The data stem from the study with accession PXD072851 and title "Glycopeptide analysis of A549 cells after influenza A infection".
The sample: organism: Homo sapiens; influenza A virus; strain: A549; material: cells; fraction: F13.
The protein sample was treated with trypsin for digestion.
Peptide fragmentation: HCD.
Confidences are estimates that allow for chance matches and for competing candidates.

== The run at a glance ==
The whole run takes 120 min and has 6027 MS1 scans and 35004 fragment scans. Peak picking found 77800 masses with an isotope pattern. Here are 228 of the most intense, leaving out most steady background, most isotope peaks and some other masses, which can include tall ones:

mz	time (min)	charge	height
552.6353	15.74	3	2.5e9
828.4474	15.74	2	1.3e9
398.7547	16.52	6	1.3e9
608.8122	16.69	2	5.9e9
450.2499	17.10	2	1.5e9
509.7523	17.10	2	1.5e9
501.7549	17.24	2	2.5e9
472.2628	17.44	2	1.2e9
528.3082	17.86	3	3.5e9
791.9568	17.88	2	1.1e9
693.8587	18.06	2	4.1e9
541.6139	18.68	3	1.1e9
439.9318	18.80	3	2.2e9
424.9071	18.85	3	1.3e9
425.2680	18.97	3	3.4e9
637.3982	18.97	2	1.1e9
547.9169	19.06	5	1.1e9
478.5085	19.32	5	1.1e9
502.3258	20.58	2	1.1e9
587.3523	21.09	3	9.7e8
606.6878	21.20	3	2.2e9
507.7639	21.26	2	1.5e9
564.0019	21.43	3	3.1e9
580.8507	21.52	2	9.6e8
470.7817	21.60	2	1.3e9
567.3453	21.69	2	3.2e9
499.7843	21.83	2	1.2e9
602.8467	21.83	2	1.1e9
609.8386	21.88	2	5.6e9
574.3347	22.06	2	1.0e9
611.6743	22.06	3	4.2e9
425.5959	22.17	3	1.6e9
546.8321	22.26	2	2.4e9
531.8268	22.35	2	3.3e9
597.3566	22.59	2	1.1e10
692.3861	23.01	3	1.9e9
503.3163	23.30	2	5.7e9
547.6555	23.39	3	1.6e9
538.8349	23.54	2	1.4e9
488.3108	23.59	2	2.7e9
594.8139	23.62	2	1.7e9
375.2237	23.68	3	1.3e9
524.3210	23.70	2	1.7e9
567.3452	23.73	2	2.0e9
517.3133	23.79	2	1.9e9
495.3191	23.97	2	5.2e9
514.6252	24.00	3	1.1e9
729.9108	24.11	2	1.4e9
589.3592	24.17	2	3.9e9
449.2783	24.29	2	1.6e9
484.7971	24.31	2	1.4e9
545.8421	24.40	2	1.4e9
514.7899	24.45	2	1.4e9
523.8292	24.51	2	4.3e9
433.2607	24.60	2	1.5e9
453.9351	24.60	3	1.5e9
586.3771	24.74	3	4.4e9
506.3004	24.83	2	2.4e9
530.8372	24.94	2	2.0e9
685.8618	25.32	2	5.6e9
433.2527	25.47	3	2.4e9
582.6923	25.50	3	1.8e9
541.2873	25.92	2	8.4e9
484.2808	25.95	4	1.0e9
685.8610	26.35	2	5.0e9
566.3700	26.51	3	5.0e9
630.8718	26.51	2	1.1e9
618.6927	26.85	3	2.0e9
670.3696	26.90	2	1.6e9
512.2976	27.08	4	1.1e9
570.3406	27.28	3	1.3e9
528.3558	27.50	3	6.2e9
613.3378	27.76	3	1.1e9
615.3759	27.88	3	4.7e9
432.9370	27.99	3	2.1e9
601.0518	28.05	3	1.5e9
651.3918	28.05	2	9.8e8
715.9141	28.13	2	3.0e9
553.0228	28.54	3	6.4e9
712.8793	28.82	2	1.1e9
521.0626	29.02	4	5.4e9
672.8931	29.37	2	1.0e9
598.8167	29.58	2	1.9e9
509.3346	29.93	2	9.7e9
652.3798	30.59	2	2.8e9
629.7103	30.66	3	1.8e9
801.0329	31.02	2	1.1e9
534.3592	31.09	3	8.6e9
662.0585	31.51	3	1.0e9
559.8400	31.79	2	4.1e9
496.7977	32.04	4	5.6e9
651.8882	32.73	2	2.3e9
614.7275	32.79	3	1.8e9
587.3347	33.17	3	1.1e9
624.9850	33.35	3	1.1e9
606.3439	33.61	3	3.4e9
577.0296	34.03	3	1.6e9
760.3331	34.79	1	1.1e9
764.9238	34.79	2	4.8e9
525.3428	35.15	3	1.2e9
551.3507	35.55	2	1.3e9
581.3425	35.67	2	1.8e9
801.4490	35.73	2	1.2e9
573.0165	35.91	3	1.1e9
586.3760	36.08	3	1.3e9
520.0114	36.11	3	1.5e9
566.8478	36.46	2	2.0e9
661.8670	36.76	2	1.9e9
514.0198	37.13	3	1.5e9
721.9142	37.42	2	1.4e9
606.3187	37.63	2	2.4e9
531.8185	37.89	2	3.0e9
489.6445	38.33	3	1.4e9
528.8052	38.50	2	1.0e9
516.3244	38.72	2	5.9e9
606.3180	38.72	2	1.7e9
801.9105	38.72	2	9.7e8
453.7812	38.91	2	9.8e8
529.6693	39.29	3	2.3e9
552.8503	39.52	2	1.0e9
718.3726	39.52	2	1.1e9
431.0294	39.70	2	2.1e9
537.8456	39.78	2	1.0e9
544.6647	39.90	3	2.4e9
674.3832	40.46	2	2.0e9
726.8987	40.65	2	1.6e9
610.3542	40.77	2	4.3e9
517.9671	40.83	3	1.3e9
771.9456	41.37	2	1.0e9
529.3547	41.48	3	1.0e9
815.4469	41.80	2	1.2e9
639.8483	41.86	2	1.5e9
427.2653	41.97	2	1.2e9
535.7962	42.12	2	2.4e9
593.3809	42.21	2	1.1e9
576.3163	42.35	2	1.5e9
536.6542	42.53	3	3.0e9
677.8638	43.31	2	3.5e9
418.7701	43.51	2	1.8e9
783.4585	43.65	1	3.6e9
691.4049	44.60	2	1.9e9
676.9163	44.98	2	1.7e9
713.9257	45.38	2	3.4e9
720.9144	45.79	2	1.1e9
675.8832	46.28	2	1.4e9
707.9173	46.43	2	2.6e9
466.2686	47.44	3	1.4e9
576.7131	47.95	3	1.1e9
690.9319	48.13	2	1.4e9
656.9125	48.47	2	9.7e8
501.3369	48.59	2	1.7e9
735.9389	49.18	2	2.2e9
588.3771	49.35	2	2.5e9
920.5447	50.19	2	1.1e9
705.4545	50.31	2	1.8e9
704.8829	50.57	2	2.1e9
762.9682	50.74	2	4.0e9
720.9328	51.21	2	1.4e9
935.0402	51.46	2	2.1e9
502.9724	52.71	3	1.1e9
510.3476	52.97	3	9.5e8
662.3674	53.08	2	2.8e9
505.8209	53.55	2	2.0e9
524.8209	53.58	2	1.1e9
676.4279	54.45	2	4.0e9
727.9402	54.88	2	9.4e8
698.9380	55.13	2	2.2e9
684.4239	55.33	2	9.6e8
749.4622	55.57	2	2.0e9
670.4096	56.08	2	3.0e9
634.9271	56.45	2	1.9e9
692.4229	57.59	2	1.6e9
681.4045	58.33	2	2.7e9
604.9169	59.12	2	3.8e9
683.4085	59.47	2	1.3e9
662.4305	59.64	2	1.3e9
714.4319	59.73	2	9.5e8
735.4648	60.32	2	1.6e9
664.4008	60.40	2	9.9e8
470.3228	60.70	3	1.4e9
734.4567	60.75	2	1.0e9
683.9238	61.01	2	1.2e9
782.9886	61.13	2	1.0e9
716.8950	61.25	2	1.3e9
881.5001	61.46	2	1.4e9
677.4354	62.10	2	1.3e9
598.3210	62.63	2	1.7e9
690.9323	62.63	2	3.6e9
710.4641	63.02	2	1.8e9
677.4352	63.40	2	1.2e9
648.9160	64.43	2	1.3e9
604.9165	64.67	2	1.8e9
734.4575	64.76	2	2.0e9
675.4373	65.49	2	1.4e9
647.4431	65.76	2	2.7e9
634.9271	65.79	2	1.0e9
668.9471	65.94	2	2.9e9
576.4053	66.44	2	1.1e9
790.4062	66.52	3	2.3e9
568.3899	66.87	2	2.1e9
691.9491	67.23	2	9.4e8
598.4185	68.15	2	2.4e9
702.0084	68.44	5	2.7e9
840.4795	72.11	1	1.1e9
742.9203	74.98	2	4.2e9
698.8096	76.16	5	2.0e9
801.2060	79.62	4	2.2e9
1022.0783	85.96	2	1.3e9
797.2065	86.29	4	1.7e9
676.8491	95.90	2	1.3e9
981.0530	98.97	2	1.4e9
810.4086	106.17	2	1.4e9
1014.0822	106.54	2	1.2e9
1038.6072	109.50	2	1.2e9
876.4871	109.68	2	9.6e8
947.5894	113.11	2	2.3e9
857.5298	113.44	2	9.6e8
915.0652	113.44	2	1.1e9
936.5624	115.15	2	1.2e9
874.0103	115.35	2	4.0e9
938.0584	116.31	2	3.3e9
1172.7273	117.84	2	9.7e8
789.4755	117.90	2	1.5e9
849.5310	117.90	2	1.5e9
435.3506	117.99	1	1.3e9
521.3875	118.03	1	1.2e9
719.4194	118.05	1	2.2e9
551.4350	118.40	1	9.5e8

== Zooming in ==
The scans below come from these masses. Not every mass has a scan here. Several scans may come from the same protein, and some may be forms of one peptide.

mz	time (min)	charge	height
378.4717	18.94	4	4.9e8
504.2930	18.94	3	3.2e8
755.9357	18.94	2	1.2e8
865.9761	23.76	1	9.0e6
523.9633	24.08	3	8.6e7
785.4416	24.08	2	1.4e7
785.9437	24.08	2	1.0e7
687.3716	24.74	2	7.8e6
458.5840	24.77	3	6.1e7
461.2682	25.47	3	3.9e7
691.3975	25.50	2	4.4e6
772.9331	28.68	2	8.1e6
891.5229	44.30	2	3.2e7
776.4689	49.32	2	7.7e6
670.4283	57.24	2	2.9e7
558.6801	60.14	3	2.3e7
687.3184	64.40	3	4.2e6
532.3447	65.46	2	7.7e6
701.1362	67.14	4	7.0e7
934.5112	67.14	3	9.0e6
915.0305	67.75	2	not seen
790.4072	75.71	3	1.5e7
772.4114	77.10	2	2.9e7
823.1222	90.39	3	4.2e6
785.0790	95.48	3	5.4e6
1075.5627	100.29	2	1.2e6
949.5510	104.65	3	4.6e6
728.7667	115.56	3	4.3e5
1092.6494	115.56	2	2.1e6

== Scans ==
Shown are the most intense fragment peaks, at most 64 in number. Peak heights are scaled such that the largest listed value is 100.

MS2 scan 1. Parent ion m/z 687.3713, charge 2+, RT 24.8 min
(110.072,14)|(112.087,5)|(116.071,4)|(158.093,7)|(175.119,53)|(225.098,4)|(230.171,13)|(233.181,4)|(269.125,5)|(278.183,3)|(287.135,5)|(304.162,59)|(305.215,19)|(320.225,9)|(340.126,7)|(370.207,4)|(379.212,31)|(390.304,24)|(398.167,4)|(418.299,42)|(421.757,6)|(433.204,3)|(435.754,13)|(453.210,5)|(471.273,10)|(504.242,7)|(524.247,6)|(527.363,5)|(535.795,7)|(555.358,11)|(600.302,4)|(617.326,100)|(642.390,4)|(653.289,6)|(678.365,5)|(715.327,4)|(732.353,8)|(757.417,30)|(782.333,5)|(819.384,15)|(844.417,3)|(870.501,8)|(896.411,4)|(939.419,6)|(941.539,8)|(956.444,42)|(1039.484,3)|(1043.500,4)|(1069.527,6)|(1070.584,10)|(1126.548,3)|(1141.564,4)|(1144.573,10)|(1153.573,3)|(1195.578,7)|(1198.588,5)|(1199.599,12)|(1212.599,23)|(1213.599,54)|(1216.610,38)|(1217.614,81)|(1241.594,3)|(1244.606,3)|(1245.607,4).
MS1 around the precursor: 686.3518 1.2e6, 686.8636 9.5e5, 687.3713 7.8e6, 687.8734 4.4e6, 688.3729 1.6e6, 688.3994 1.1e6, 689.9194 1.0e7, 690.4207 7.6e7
Assignment: (+304.21)-IHSDLAEER, probability 0.99
Source protein: Desmoglein-2 (DSG2, Q14126)
Peak labels: y1 at 175.119, y2 at 304.162, y3 at 433.204, y4 at 504.242, y5 at 617.326, y6 at 732.353, y7 at 819.384, y8 at 956.444, b1 at 418.299, b2 at 555.358, b3 at 642.390, b4 at 757.417, b4++ at 379.212, b5 at 870.501, b5++ at 435.754, b6 at 941.539, b6++ at 471.273, b7 at 1070.584, b7++ at 535.795, y1-NH3 at 158.093, y2-NH3 at 287.135, y5-NH3 at 600.302, y6-NH3 at 715.327, y8-NH3 at 939.419, b4-H2O++ at 370.207, a1 at 390.304, a2 at 527.363, precursor-H2O++ at 678.365, int(HS) at 225.098, int(HSD) at 340.126, int(HSDL) at 453.210, immonium H at 110.072, immonium R-NH3 at 112.087, cleaved tag at 305.215

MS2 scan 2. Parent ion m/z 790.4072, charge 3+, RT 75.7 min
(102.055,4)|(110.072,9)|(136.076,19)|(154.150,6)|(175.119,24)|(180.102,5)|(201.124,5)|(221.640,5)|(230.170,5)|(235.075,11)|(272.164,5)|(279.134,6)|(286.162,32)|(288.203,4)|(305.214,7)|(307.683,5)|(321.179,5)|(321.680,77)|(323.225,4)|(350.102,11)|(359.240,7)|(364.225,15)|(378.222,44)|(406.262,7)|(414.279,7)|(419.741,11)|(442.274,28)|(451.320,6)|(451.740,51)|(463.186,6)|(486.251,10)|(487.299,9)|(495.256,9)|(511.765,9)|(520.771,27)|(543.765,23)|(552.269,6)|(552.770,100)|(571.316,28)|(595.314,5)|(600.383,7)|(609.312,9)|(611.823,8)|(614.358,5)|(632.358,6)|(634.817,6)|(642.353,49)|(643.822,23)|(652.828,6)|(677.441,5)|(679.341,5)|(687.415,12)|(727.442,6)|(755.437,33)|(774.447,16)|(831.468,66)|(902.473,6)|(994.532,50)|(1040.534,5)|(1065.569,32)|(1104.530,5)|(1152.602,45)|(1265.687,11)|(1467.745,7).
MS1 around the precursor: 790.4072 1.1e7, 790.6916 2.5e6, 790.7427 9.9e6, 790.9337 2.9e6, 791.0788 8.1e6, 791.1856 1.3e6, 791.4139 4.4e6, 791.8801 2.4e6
Assignment: (+304.21)-HEALM(+15.99)SDLSAYGSSIQALR, probability 0.99
Source protein: Spectrin alpha chain, non-erythrocytic 1 (SPTAN1, Q13813)
Peak labels: y1 at 175.119, y2 at 288.203, y3 at 359.240, y4 at 487.299, y5 at 600.383, y6 at 687.415, y7 at 774.447, y8 at 831.468, y9 at 994.532, y10 at 1065.569, y11 at 1152.602, y12 at 1265.687, y14 at 1467.745, b1 at 442.274, b1++ at 221.640, b2 at 571.316, b2++ at 286.162, b3 at 642.353, b3++ at 321.680, b4 at 755.437, b4++ at 378.222, b5 at 902.473, b5++ at 451.740, b6++ at 495.256, b7 at 1104.530, b7++ at 552.770, b8++ at 609.312, b9++ at 652.828, b6-H2O++ at 486.251, b7-CH4SO at 1040.534, b7-H2O++ at 543.765, b9-H2O++ at 643.822, b10-H2O++ at 679.341, a1 at 414.279, a3 at 614.358, a4 at 727.442, int(LS) at 201.124, int(M(+15.99)S) at 235.075, int(M(+15.99)SD) at 350.102, int(LM(+15.99)SD) at 463.186, immonium E at 102.055, immonium H at 110.072, immonium Y at 136.076, cleaved tag at 305.214

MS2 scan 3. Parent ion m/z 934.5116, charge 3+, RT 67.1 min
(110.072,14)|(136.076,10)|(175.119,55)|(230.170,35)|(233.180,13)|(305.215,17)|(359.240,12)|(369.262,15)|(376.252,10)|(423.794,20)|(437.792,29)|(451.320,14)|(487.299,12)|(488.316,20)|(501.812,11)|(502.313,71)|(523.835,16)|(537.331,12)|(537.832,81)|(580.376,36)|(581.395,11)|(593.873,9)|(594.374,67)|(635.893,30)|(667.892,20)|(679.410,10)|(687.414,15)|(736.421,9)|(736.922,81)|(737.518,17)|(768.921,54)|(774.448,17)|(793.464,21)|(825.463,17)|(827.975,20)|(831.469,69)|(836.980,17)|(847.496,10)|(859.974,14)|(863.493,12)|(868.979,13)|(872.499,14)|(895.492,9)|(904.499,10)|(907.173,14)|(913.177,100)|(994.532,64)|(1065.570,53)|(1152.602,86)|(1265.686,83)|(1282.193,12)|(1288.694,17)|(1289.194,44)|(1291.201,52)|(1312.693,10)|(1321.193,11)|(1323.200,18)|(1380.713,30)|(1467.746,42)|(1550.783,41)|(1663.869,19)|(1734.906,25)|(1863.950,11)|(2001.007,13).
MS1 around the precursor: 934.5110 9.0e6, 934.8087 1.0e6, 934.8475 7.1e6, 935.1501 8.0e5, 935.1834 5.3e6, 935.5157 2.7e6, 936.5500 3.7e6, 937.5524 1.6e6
Against scan 2, this peptide measures about 432.31 Da heavier. Shared peaks include that scan's y6, y7, y8, y9, y10, y11, y12 and y14. Shifted by that mass, divided by the ion's charge: that scan's b1++ to 437.792 (b2++ here), b2++ to 502.313 (b3++ here), b3++ to 537.832 (b4++ here), b4++ to 594.374 (b5++ here), b5++ to 667.892 (b6++ here).
Assignment: (+304.21)-K(+304.21)HEALM(+15.99)SDLSAYGSSIQALR, probability 0.99
Source protein: Spectrin alpha chain, non-erythrocytic 1 (SPTAN1, Q13813)
Peak labels: y1 at 175.119, y3 at 359.240, y4 at 487.299, y6 at 687.414, y7 at 774.448, y8 at 831.469, y9 at 994.532, y10 at 1065.570, y11 at 1152.602, y12 at 1265.686, y13 at 1380.713, y14 at 1467.746, b1 at 737.518, b1++ at 369.262, b2++ at 437.792, b3++ at 502.313, b4++ at 537.832, b5++ at 594.374, b6++ at 667.892, b8++ at 768.921, b9++ at 825.463, b10++ at 868.979, b11++ at 904.499, y15-CH4SO at 1550.783, y16-CH4SO at 1663.869, y17-CH4SO at 1734.906, y18-CH4SO at 1863.950, y19-CH4SO at 2001.007, b10-H2O++ at 859.974, b11-H2O++ at 895.492, precursor-CH4SO+++ at 913.177, immonium H at 110.072, immonium Y at 136.076, cleaved tag at 305.215

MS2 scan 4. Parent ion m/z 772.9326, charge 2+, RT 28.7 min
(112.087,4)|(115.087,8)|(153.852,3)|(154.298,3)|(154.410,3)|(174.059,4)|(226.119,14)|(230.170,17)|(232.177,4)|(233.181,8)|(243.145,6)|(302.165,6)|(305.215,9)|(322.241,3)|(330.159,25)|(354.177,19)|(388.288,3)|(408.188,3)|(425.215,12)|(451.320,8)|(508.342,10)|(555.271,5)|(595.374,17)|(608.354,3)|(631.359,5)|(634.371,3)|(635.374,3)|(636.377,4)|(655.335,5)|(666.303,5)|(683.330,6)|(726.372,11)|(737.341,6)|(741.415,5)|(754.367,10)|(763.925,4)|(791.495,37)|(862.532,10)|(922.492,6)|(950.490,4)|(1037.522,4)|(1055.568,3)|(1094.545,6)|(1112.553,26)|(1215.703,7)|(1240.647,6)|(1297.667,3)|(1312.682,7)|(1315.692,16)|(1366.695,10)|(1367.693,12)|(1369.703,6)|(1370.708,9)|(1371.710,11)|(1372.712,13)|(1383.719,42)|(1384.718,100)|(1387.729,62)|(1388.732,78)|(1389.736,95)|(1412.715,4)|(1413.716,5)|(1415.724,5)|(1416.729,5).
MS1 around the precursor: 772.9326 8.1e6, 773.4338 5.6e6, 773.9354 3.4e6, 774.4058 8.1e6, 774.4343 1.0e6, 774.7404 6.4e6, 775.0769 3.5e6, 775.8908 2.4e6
Assignment: (+42.01)-MRPQQAPVSGK(+304.21), probability 0.99
Source protein: Golgin subfamily A member 7 (GOLGA7, Q7Z5G4)
Peak labels: y1 at 451.320, y2 at 508.342, y3 at 595.374, y5 at 791.495, y6 at 862.532, y9 at 1215.703, y9++ at 608.354, b1 at 174.059, b2 at 330.159, b4 at 555.271, b5 at 683.330, b6 at 754.367, b8 at 950.490, b9 at 1037.522, b10 at 1094.545, b5-NH3 at 666.303, b6-NH3 at 737.341, a2 at 302.165, a5 at 655.335, a6 at 726.372, a8 at 922.492, precursor-H2O++ at 763.925, int(PQQ) at 354.177, int(PQQA) at 425.215, immonium R-NH3 at 112.087, cleaved tag at 305.215

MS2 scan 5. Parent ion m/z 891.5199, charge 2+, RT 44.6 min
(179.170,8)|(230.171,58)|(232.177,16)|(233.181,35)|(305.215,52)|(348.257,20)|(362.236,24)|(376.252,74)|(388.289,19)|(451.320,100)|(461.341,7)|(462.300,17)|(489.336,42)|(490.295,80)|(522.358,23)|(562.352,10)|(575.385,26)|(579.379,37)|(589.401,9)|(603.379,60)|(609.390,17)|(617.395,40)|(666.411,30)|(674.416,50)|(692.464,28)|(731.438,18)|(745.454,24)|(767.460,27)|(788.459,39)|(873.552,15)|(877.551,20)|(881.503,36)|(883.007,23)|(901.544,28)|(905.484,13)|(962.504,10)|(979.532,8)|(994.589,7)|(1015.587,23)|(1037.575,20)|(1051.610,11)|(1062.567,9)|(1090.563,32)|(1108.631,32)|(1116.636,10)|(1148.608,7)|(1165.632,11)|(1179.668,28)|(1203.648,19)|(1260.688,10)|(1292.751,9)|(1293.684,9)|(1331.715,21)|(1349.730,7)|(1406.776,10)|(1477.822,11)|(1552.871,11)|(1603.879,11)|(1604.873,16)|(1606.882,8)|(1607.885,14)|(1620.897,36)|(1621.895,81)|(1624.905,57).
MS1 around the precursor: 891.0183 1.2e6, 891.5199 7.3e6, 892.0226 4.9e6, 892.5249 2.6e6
Assignment: (+304.21)-GQIAGGINTGSAK(+304.21), probability 0.99
Source protein: Fibronectin type-III domain-containing protein 3A (FNDC3A, Q9Y2H6)
Peak labels: y1 at 451.320, y2 at 522.358, y3 at 609.390, y4 at 666.411, y5 at 767.460, y6 at 881.503, y7 at 994.589, y8 at 1051.610, y9 at 1108.631, y10 at 1179.668, y11 at 1292.751, b1 at 362.236, b2 at 490.295, b3 at 603.379, b4 at 674.416, b5 at 731.438, b6 at 788.459, b7 at 901.544, b8 at 1015.587, b9 at 1116.636, b11 at 1260.688, b12 at 1331.715, a2 at 462.300, a3 at 575.385, a7 at 873.552, precursor-NH3++ at 883.007, cleaved tag at 305.215

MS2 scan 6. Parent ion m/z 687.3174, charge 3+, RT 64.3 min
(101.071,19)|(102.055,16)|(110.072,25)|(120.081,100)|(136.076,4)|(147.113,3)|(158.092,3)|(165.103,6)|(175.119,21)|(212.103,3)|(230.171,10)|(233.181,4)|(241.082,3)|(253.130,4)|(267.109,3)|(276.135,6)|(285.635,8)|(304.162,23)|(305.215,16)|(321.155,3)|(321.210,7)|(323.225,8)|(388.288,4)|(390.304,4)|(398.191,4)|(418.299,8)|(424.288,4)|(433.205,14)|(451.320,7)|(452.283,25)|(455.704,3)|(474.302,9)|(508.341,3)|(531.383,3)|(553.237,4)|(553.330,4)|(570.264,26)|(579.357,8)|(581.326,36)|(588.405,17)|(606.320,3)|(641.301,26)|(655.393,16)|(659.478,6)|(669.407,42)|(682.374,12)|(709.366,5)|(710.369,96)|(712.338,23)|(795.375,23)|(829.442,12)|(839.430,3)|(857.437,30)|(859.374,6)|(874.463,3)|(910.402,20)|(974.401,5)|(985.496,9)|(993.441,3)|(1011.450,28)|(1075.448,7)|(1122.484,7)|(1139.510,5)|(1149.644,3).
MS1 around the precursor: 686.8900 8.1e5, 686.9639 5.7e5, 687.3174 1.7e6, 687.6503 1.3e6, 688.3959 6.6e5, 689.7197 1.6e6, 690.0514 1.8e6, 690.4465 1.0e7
Assignment: (+304.21)-FEEFQTDM(+15.99)AAHEER, probability 0.99
Source protein: Spectrin alpha chain, non-erythrocytic 1 (SPTAN1, Q13813)
Peak labels: y1 at 175.119, y2 at 304.162, y3 at 433.205, y4 at 570.264, y4++ at 285.635, y5 at 641.301, y5++ at 321.155, y6 at 712.338, y7 at 859.374, y8 at 974.401, y9 at 1075.448, b1 at 452.283, b2 at 581.326, b3 at 710.369, b4 at 857.437, b5 at 985.496, y1-NH3 at 158.092, y4-NH3 at 553.237, y7-CH4SO at 795.375, y8-CH4SO at 910.402, y9-CH4SO at 1011.450, y10-CH4SO at 1139.510, b4-H2O at 839.430, a1 at 424.288, a2 at 553.330, a3 at 682.374, a4 at 829.442, int(HE) at 267.109, int(FQ) at 276.135, immonium Q at 101.071, immonium E at 102.055, immonium H at 110.072, immonium F at 120.081, cleaved tag at 305.215

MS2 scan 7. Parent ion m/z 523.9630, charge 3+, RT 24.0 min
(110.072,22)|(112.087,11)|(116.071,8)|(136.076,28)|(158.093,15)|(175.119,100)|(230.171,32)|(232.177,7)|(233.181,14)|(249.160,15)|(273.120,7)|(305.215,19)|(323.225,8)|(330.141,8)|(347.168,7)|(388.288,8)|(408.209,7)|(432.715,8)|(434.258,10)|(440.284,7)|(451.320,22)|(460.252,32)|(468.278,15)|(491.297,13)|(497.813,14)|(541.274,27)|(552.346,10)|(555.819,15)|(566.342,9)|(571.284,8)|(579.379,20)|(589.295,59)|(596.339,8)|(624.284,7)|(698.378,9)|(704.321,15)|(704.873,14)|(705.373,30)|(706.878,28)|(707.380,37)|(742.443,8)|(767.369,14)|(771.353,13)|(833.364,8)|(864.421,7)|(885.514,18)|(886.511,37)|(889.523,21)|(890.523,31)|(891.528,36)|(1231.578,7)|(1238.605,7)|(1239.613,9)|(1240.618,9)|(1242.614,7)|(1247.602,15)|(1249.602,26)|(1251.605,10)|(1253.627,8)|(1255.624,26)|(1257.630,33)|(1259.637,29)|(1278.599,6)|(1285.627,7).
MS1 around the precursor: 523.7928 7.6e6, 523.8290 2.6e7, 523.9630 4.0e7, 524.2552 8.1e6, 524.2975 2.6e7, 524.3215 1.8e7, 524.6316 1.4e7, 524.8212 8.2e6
Assignment: (+304.21)-K(+304.21)EDELGDR, probability 0.99
Source protein: Interleukin-18 (IL18, Q14116)
Peak labels: y1 at 175.119, y3 at 347.168, y4 at 460.252, y5 at 589.295, y6 at 704.321, y7 at 833.364, b3++ at 491.297, b4++ at 555.819, y1-NH3 at 158.093, y2-NH3 at 273.120, y3-NH3 at 330.141, y5-H2O at 571.284, immonium R-NH3 at 112.087, cleaved tag at 305.215

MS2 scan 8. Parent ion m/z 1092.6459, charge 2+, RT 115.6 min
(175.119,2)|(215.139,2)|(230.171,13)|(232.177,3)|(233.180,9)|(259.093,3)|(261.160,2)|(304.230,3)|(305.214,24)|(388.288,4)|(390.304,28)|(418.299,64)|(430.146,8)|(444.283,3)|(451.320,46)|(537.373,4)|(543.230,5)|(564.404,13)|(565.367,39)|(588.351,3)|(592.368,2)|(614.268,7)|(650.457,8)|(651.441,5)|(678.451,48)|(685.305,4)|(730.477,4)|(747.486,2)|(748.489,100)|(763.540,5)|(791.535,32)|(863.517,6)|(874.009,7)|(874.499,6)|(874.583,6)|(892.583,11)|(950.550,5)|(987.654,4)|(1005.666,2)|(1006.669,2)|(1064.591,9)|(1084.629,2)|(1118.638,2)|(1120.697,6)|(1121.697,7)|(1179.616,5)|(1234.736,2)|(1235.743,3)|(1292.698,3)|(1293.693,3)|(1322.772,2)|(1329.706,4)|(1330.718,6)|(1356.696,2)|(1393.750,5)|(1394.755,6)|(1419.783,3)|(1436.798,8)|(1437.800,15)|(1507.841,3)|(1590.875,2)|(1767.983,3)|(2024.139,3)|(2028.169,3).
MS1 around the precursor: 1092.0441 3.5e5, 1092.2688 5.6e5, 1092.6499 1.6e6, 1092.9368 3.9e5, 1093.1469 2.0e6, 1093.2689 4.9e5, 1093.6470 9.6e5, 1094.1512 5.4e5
Assignment: (+304.21)-IFLITLDNSDPSLK(+304.21), probability 0.99
Source protein: Ubiquitin conjugation factor E4 A (UBE4A, Q14139)
Peak labels: y1 at 451.320, y2 at 564.404, y3 at 651.441, y4 at 748.489, y5 at 863.517, y6 at 950.550, y7 at 1064.591, y8 at 1179.616, y9 at 1292.698, y10 at 1393.750, b1 at 418.299, b2 at 565.367, b3 at 678.451, b4 at 791.535, b5 at 892.583, b6 at 1005.666, b7 at 1120.697, b8 at 1234.736, b10 at 1436.798, y4-H2O at 730.477, b6-H2O at 987.654, a1 at 390.304, a2 at 537.373, a3 at 650.457, a4 at 763.540, int(IT) at 215.139, int(FL) at 261.160, cleaved tag at 305.214, b6 13C at 1006.669, b7 13C at 1121.697, b8 13C at 1235.743, y9 13C at 1293.693, y10 13C at 1394.755

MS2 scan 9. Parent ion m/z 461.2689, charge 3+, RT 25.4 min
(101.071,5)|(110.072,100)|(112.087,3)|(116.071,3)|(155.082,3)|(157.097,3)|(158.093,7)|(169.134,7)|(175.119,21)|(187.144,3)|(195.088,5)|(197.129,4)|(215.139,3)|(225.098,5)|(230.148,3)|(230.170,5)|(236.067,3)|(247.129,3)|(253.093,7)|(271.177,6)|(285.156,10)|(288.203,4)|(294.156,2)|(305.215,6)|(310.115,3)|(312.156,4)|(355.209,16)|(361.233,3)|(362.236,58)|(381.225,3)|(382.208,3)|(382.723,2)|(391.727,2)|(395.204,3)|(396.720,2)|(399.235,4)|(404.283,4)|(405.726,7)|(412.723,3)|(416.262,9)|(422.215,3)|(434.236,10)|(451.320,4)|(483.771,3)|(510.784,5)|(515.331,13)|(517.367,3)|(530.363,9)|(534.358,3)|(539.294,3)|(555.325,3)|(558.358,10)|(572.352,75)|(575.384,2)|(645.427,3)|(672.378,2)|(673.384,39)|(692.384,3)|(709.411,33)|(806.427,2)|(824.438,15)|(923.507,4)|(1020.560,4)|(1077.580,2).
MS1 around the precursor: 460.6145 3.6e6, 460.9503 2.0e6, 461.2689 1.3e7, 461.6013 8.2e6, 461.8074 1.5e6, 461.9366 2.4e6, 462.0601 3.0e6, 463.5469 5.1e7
Assignment: (+304.21)-GPVDHGVQIR, probability 0.99
Source protein: Cingulin (CGN, Q9P2M7)
Peak labels: y1 at 175.119, y2 at 288.203, y3 at 416.262, y4 at 515.331, y5 at 572.352, y6 at 709.411, y6++ at 355.209, y7 at 824.438, y7++ at 412.723, y8 at 923.507, y9 at 1020.560, y9++ at 510.784, b1 at 362.236, b3 at 558.358, b4 at 673.384, b5++ at 405.726, b6++ at 434.236, b7++ at 483.771, y1-NH3 at 158.093, y2-NH3 at 271.177, y3-NH3 at 399.235, y5-NH3 at 555.325, y6-NH3 at 692.384, y7-H2O at 806.427, b5-H2O++ at 396.720, a3 at 530.363, int(GV) at 157.097, int(PV-CO) at 169.134, int(HG) at 195.088, int(PV) at 197.129, int(DH-CO) at 225.098, int(DH) at 253.093, int(GVQ) at 285.156, int(HGV) at 294.156, int(DHG) at 310.115, int(PVD) at 312.156, int(HGVQ) at 422.215, immonium Q at 101.071, immonium H at 110.072, immonium R-NH3 at 112.087, cleaved tag at 305.215

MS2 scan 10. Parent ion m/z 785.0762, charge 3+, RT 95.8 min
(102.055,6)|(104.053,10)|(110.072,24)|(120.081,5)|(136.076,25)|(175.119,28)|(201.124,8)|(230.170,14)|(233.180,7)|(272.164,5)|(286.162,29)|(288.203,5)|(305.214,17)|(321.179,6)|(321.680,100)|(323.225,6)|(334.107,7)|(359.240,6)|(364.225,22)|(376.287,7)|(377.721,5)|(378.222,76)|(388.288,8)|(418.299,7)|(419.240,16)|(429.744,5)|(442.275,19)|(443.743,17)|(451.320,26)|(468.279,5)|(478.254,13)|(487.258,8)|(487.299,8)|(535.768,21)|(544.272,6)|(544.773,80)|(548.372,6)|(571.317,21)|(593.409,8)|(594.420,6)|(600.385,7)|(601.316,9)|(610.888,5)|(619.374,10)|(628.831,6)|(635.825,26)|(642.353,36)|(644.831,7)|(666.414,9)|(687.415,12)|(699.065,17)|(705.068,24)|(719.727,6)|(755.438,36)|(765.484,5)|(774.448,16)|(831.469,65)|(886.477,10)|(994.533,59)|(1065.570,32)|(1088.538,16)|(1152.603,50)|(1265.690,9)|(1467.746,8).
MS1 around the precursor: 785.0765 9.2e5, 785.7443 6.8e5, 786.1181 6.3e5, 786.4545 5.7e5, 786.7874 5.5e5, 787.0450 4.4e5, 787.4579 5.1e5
Relative to scan 2, this peptide measures about 15.99 Da lighter. The peaks in common include that scan's y6, y7, y8, y9, y10, y11, y12 and y14. Shifted by that mass, divided by the ion's charge: scan 2's b5 to 886.477, b5++ to 443.743, b6++ to 487.258, b7 to 1088.538, b7++ to 544.773.
Assignment: (+304.21)-HEALMSDLSAYGSSIQALR, probability 0.99
Source protein: Spectrin alpha chain, non-erythrocytic 1 (SPTAN1, Q13813)
Peak labels: y1 at 175.119, y2 at 288.203, y3 at 359.240, y4 at 487.299, y5 at 600.385, y6 at 687.415, y7 at 774.448, y8 at 831.469, y9 at 994.533, y10 at 1065.570, y11 at 1152.603, y12 at 1265.690, y14 at 1467.746, b1 at 442.275, b2 at 571.317, b2++ at 286.162, b3 at 642.353, b3++ at 321.680, b4 at 755.438, b4++ at 378.222, b5 at 886.477, b5++ at 443.743, b6++ at 487.258, b7 at 1088.538, b7++ at 544.773, b8++ at 601.316, b9++ at 644.831, b6-H2O++ at 478.254, b7-H2O++ at 535.768, b9-H2O++ at 635.825, int(LS) at 201.124, int(MSD) at 334.107, immonium E at 102.055, immonium M at 104.053, immonium H at 110.072, immonium Y at 136.076, cleaved tag at 305.214

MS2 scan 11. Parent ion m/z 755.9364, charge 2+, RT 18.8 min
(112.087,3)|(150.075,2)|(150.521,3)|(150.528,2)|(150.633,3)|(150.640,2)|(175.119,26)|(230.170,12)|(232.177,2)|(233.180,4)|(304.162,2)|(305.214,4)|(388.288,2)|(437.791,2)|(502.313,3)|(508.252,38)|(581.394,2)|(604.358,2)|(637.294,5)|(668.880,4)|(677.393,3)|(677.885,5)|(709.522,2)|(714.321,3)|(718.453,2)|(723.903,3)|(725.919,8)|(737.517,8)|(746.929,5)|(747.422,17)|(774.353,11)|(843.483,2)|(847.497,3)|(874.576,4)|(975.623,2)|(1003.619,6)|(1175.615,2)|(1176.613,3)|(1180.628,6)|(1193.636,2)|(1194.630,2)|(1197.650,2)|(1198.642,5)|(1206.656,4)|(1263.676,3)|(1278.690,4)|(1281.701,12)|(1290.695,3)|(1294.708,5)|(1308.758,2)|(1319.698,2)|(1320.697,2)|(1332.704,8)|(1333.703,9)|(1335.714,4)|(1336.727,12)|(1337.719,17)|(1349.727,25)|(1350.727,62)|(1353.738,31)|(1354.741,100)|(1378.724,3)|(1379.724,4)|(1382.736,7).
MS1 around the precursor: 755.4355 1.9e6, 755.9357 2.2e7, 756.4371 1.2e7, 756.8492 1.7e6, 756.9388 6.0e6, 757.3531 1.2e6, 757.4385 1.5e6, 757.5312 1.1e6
Assignment: (+304.21)-K(+304.21)HEGFER, probability 0.99
Source protein: Spectrin alpha chain, non-erythrocytic 1 (SPTAN1, Q13813)
Peak labels: y1 at 175.119, y2 at 304.162, y4 at 508.252, y5 at 637.294, y6 at 774.353, b1 at 737.517, b2 at 874.576, b3 at 1003.619, b5++ at 604.358, b6++ at 668.880, a1 at 709.522, a3 at 975.623, precursor-H2O++ at 746.929, precursor-NH3++ at 747.422, immonium R-NH3 at 112.087, cleaved tag at 305.214

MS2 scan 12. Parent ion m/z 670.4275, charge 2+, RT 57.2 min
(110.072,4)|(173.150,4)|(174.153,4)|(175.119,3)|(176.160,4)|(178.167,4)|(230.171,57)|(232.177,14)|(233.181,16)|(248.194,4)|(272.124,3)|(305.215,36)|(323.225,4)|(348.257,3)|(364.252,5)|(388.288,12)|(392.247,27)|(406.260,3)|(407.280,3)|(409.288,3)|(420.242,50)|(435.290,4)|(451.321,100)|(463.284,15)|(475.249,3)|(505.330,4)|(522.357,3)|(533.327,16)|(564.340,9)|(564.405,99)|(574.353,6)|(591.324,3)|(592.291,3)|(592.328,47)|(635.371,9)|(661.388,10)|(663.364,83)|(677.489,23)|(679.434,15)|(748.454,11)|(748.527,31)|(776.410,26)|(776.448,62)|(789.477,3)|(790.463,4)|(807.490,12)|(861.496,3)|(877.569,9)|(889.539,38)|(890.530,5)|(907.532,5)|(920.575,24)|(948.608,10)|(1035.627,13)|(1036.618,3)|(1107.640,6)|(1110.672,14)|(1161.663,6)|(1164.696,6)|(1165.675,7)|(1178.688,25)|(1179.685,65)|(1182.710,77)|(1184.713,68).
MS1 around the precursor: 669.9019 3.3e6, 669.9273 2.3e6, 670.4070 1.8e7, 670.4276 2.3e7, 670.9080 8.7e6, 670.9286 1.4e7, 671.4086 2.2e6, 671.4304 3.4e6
Assignment: (+304.21)-SAEALLK(+304.21), probability 0.75 or (+304.21)-SAEAILK(+304.21), probability 0.25
The I/L forms fit the peaks equally well.
Source protein: Spectrin alpha chain, non-erythrocytic 1 (SPTAN1, Q13813) (or a close relative)
Peak labels (top candidate): y1 at 451.321, y2 at 564.405, y3 at 677.489, y4 at 748.527, y5 at 877.569, y6 at 948.608, b1 at 392.247, b2 at 463.284, b3 at 592.328, b4 at 663.364, b5 at 776.448, b6 at 889.539, a1 at 364.252, a2 at 435.290, a4 at 635.371, a5 at 748.454, int(AEA) at 272.124, cleaved tag at 305.215

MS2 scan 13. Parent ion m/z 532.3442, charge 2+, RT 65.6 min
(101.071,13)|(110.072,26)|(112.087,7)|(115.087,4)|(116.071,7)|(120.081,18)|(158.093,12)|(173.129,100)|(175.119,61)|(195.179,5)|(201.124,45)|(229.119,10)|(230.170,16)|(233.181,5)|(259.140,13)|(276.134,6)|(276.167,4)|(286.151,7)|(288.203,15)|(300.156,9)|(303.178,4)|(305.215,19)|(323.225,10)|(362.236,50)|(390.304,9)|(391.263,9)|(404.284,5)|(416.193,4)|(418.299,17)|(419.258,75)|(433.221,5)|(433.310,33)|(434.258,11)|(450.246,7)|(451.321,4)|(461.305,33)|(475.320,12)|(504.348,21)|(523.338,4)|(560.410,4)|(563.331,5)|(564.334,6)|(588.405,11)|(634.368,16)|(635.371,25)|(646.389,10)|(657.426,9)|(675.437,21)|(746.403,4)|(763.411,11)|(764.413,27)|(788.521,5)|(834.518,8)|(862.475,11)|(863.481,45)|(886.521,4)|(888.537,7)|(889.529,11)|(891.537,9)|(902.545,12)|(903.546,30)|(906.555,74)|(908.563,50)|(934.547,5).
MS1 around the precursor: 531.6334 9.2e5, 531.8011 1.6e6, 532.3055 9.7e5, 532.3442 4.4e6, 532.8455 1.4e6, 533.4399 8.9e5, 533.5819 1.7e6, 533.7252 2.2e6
Assignment: (+304.21)-LGISLTR, probability 0.50 or (+304.21)-IGISLTR, probability 0.50
The I/L forms fit the peaks equally well.
Source protein: Patatin-like phospholipase domain-containing protein 2 (PNPLA2, Q96AD5) (or a close relative)
Peak labels (top candidate): y1 at 175.119, y2 at 276.167, y6 at 646.389, b1 at 418.299, b2 at 475.320, b3 at 588.405, b4 at 675.437, b5 at 788.521, y1-NH3 at 158.093, y2-NH3 at 259.140, b4-H2O at 657.426, a1 at 390.304, a3 at 560.410, precursor-H2O++ at 523.338, immonium R-NH3 at 112.087, cleaved tag at 305.215

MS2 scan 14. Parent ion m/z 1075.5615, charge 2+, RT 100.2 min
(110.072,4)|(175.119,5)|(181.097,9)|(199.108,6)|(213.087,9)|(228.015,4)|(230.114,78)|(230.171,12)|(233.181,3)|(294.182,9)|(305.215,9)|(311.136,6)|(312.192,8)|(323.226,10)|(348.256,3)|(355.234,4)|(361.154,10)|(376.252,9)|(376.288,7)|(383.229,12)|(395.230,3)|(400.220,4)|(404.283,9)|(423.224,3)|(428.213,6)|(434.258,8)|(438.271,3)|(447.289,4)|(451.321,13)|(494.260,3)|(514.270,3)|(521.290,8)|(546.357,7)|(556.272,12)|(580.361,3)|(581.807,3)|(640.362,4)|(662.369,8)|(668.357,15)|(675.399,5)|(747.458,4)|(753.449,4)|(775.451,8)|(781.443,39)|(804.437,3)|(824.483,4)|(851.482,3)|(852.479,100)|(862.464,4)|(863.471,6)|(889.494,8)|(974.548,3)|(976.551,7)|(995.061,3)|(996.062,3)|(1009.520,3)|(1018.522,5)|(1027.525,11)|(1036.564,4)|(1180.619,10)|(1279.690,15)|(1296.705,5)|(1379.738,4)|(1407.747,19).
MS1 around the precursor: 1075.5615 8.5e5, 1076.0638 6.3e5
Assignment: (+304.21)-ESFLAPSSGVQPTLAMPN, probability 0.99
Source protein: Desmoglein-2 (DSG2, Q14126)
Peak labels: y2 at 230.114, y3 at 361.154, y10 at 1027.525, b1 at 434.258, b2 at 521.290, b3 at 668.357, b4 at 781.443, b5 at 852.479, b7 at 1036.564, b9 at 1180.619, b10 at 1279.690, b11 at 1407.747, y2-NH3 at 213.087, y10-H2O at 1009.520, a3 at 640.362, a4 at 753.449, a5 at 824.483, int(PT-H2O) at 181.097, int(PT) at 199.108, int(PTL-H2O) at 294.182, int(PTL) at 312.192, int(PTLA) at 383.229, int(PSSGV) at 428.213, int(PTLAM) at 514.270, int(PSSGVQ) at 556.272, cleaved tag at 305.215

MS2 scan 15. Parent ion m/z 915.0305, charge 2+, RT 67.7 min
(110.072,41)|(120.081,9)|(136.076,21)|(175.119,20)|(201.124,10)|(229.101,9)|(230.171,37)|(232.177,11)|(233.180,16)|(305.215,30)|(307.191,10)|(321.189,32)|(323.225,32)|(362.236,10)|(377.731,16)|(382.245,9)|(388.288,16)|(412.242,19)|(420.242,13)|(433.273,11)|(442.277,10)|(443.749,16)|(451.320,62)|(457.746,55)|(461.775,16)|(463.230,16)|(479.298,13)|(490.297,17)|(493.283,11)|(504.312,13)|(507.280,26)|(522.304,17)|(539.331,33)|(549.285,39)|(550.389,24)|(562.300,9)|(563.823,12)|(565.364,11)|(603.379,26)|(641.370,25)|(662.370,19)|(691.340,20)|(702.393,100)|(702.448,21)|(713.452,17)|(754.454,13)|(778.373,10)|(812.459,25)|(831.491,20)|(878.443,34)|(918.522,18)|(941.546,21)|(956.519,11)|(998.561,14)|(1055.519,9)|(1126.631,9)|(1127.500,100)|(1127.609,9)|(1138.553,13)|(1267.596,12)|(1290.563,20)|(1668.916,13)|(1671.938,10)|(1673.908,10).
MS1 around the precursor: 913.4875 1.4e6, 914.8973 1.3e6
Assignment: (+304.21)-GQLVESVGW(+3.99)NK(+304.21), probability 0.90
Source protein: Vacuolar protein sorting-associated protein 18 homolog (VPS18, Q9P253)
Peak labels: y1 at 451.320, y2 at 565.364, y4 at 812.459, y6 at 998.561, y7 at 1127.609, b1 at 362.236, b2 at 490.297, b3 at 603.379, b4 at 702.448, b5 at 831.491, b6 at 918.522, cleaved tag at 305.215

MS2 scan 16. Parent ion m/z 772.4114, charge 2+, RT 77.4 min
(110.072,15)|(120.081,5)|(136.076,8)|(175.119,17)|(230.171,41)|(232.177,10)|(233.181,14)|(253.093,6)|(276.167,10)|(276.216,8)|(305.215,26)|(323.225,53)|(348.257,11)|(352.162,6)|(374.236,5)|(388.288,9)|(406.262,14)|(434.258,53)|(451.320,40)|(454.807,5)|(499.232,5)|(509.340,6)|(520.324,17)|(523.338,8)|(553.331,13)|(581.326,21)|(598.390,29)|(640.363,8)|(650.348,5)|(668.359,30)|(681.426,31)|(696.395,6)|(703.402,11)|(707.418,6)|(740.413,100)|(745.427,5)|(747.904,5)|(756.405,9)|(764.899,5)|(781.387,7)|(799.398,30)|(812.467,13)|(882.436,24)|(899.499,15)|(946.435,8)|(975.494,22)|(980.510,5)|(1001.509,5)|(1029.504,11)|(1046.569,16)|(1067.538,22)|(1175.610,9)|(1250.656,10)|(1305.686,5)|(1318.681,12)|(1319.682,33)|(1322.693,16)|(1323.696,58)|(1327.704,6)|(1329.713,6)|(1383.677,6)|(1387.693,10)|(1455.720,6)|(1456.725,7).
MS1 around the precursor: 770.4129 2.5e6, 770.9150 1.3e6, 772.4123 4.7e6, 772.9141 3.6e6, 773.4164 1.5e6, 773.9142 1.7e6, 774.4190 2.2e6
Assignment: (+304.21)-EFSMM(+15.99)FK(+304.21), probability 0.99
Source protein: Spectrin alpha chain, non-erythrocytic 1 (SPTAN1, Q13813)
Peak labels: y1 at 451.320, y2 at 598.390, y3 at 745.427, b1 at 434.258, b2 at 581.326, b3 at 668.359, b4 at 799.398, b5 at 946.435, y3-CH4SO at 681.426, y4-CH4SO at 812.467, y5-CH4SO at 899.499, y6-CH4SO at 1046.569, b3-H2O at 650.348, b4-H2O at 781.387, b5-CH4SO at 882.436, b6-CH4SO at 1029.504, a1 at 406.262, a2 at 553.331, a3 at 640.363, precursor-CH4SO++ at 740.413, immonium F at 120.081, cleaved tag at 305.215

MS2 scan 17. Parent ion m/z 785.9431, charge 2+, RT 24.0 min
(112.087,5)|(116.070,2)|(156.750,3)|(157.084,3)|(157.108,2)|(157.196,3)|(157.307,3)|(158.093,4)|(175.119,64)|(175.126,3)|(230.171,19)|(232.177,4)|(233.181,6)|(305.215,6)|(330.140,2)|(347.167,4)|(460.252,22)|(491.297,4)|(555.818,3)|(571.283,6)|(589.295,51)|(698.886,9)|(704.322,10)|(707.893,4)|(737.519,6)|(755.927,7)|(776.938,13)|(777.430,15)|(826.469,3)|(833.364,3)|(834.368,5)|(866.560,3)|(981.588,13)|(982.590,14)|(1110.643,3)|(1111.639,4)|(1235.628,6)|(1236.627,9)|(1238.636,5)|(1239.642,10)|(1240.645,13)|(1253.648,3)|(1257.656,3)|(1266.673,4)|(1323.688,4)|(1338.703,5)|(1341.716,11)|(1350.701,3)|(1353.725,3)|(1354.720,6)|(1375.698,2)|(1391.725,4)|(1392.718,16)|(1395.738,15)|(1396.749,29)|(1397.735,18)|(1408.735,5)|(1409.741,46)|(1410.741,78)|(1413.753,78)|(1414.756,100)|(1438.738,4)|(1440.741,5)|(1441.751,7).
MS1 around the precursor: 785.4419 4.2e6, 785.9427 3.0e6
Assignment: (+304.21)-K(+304.21)EDELGDR picked at isotope +1, probability 0.99
Source protein: Interleukin-18 (IL18, Q14116)
Peak labels: y1 at 175.119, y3 at 347.167, y4 at 460.252, y5 at 589.295, y6 at 704.322, y7 at 833.364, b1 at 737.519, b2 at 866.560, b3 at 981.588, b4++ at 555.818, y1-H2O at 157.108, y1-NH3 at 158.093, y3-NH3 at 330.140, y5-H2O at 571.283, immonium R-NH3 at 112.087, cleaved tag at 305.215, y7 13C at 834.368, b3 13C at 982.590

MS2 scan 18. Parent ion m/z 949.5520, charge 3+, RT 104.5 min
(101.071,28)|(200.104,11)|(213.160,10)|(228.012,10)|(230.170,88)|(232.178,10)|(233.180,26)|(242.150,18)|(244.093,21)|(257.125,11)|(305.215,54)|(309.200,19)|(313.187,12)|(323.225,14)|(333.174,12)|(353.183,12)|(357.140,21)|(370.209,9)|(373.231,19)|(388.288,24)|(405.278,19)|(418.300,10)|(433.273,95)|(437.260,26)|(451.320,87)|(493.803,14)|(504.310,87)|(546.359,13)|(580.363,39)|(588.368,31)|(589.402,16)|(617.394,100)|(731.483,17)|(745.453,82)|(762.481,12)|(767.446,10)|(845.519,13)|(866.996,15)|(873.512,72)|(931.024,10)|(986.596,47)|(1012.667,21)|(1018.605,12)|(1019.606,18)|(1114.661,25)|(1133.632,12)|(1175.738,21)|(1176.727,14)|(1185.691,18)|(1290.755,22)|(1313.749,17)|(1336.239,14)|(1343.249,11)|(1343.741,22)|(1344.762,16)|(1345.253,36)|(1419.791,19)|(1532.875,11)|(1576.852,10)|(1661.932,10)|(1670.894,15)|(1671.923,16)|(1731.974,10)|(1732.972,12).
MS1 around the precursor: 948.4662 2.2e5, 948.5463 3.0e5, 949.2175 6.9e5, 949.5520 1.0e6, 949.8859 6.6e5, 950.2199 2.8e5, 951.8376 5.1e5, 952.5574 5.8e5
Assignment: (+304.21)-QALQQLQAQLEDYK(+304.21)EK(+304.21) picked at isotope +1, probability 0.99
Source protein: Cingulin (CGN, Q9P2M7)
Peak labels: y1 at 451.320, y2 at 580.363, y3 at 1012.667, y4 at 1175.738, y4++ at 588.368, y5 at 1290.755, y6 at 1419.791, y7 at 1532.875, y9 at 1731.974, b1 at 433.273, b2 at 504.310, b3 at 617.394, b4 at 745.453, b5 at 873.512, b6 at 986.596, b7 at 1114.661, b8 at 1185.691, b9 at 1313.749, b12 at 1670.894, b14++ at 1133.632, a1 at 405.278, a3 at 589.402, a5 at 845.519, int(QA) at 200.104, int(LQ) at 242.150, int(QQ) at 257.125, int(ALQ) at 313.187, int(LQQ) at 370.209, immonium Q at 101.071, cleaved tag at 305.215, y9 13C at 1732.972

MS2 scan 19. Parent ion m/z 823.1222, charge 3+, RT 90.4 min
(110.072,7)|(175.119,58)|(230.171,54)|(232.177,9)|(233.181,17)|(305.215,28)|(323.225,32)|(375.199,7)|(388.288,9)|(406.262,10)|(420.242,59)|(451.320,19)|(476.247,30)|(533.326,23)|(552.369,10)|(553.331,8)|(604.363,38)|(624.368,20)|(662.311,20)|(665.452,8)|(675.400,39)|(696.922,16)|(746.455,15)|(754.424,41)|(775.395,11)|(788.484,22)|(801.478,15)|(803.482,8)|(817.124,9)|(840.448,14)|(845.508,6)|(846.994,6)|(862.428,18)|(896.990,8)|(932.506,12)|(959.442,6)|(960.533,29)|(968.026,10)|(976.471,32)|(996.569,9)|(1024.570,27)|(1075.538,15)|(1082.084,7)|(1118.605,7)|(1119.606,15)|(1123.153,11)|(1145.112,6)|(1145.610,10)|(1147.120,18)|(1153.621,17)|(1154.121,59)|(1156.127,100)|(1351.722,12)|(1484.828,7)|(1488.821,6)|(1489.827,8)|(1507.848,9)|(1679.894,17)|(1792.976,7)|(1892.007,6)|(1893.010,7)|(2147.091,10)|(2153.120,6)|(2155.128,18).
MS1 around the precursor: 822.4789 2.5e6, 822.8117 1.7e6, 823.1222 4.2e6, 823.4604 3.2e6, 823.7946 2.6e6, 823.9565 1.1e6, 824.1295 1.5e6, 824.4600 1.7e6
Assignment: (+304.21)-DLAALGDK(+304.21)VNSLGETAER, probability 0.90
Source protein: Spectrin alpha chain, non-erythrocytic 1 (SPTAN1, Q13813)
Peak labels: y1 at 175.119, y3 at 375.199, y4 at 476.247, y6 at 662.311, y7 at 775.395, y8 at 862.428, y9 at 976.471, y10 at 1075.538, y11 at 1507.848, y11++ at 754.424, y13 at 1679.894, y13++ at 840.448, y14 at 1792.976, y14++ at 896.990, y15++ at 932.506, y16++ at 968.026, y17++ at 1024.570, b1 at 420.242, b2 at 533.326, b3 at 604.363, b4 at 675.400, b5 at 788.484, b6 at 845.508, b7 at 960.533, b8++ at 696.922, b9++ at 746.455, b10++ at 803.482, b11++ at 846.994, b14++ at 996.569, y9-NH3 at 959.442, y11-H2O at 1489.827, precursor-H2O+++ at 817.124, cleaved tag at 305.215

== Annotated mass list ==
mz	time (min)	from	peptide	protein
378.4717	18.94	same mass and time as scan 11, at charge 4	(+304.21)-K(+304.21)HEGFER	SPTAN1
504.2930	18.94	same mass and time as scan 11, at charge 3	(+304.21)-K(+304.21)HEGFER	SPTAN1
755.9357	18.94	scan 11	(+304.21)-K(+304.21)HEGFER	SPTAN1
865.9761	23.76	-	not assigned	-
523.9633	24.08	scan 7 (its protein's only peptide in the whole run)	(+304.21)-K(+304.21)EDELGDR	IL18 (rests on one peptide)
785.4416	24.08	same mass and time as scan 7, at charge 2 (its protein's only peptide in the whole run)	(+304.21)-K(+304.21)EDELGDR	IL18 (rests on one peptide)
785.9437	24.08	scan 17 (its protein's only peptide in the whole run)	(+304.21)-K(+304.21)EDELGDR picked at isotope +1	IL18 (rests on one peptide)
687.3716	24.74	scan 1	(+304.21)-IHSDLAEER	DSG2
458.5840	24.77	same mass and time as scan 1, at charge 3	(+304.21)-IHSDLAEER	DSG2
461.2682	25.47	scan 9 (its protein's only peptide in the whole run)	(+304.21)-GPVDHGVQIR	CGN (rests on one peptide)
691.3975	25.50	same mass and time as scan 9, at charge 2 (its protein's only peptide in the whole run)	(+304.21)-GPVDHGVQIR	CGN (rests on one peptide)
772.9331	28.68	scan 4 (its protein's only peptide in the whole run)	(+42.01)-MRPQQAPVSGK(+304.21)	GOLGA7 (rests on one peptide)
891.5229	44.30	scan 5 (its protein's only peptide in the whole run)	(+304.21)-GQIAGGINTGSAK(+304.21)	FNDC3A (rests on one peptide)
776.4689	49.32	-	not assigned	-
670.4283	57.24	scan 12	(+304.21)-SAEALLK(+304.21) (I or L uncertain)	SPTAN1 (or a close relative)
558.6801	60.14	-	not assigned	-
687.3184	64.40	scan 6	(+304.21)-FEEFQTDM(+15.99)AAHEER	SPTAN1
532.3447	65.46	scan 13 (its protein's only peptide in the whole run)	(+304.21)-LGISLTR (I or L uncertain)	PNPLA2 (or a close relative) (rests on one peptide)
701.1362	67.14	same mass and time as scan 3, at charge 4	(+304.21)-K(+304.21)HEALM(+15.99)SDLSAYGSSIQALR	SPTAN1
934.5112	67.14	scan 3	(+304.21)-K(+304.21)HEALM(+15.99)SDLSAYGSSIQALR	SPTAN1
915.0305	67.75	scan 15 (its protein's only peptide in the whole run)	(+304.21)-GQLVESVGW(+3.99)NK(+304.21)	VPS18 (rests on one peptide)
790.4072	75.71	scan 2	(+304.21)-HEALM(+15.99)SDLSAYGSSIQALR	SPTAN1
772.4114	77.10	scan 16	(+304.21)-EFSMM(+15.99)FK(+304.21)	SPTAN1
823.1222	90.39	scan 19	(+304.21)-DLAALGDK(+304.21)VNSLGETAER	SPTAN1
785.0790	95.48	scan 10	(+304.21)-HEALMSDLSAYGSSIQALR	SPTAN1
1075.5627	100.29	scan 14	(+304.21)-ESFLAPSSGVQPTLAMPN	DSG2
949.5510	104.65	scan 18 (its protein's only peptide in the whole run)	(+304.21)-QALQQLQAQLEDYK(+304.21)EK(+304.21) picked at isotope +1	CGN (rests on one peptide)
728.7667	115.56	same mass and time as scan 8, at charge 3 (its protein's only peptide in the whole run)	(+304.21)-IFLITLDNSDPSLK(+304.21)	UBE4A (rests on one peptide)
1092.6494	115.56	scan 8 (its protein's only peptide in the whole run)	(+304.21)-IFLITLDNSDPSLK(+304.21)	UBE4A (rests on one peptide)

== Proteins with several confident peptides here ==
- Scans 1 and 14: 2 peptides of Desmoglein-2 (DSG2, Q14126). These scans cover residues 73-81 and 1020-1037 of its 1118 residues.
- Scans 2, 3, 6, 10, 11, 12, 16 and 19: 7 peptides of Spectrin alpha chain, non-erythrocytic 1 (SPTAN1, Q13813). These scans cover residues 191-204, 924-950, 1274-1298 and 2327-2333 of its 2472 residues. 1 of the peptides could also come from a close relative.
- Scans 9 and 18: 2 peptides of Cingulin (CGN, Q9P2M7). These scans cover residues 12-21 and 867-882 of its 1203 residues.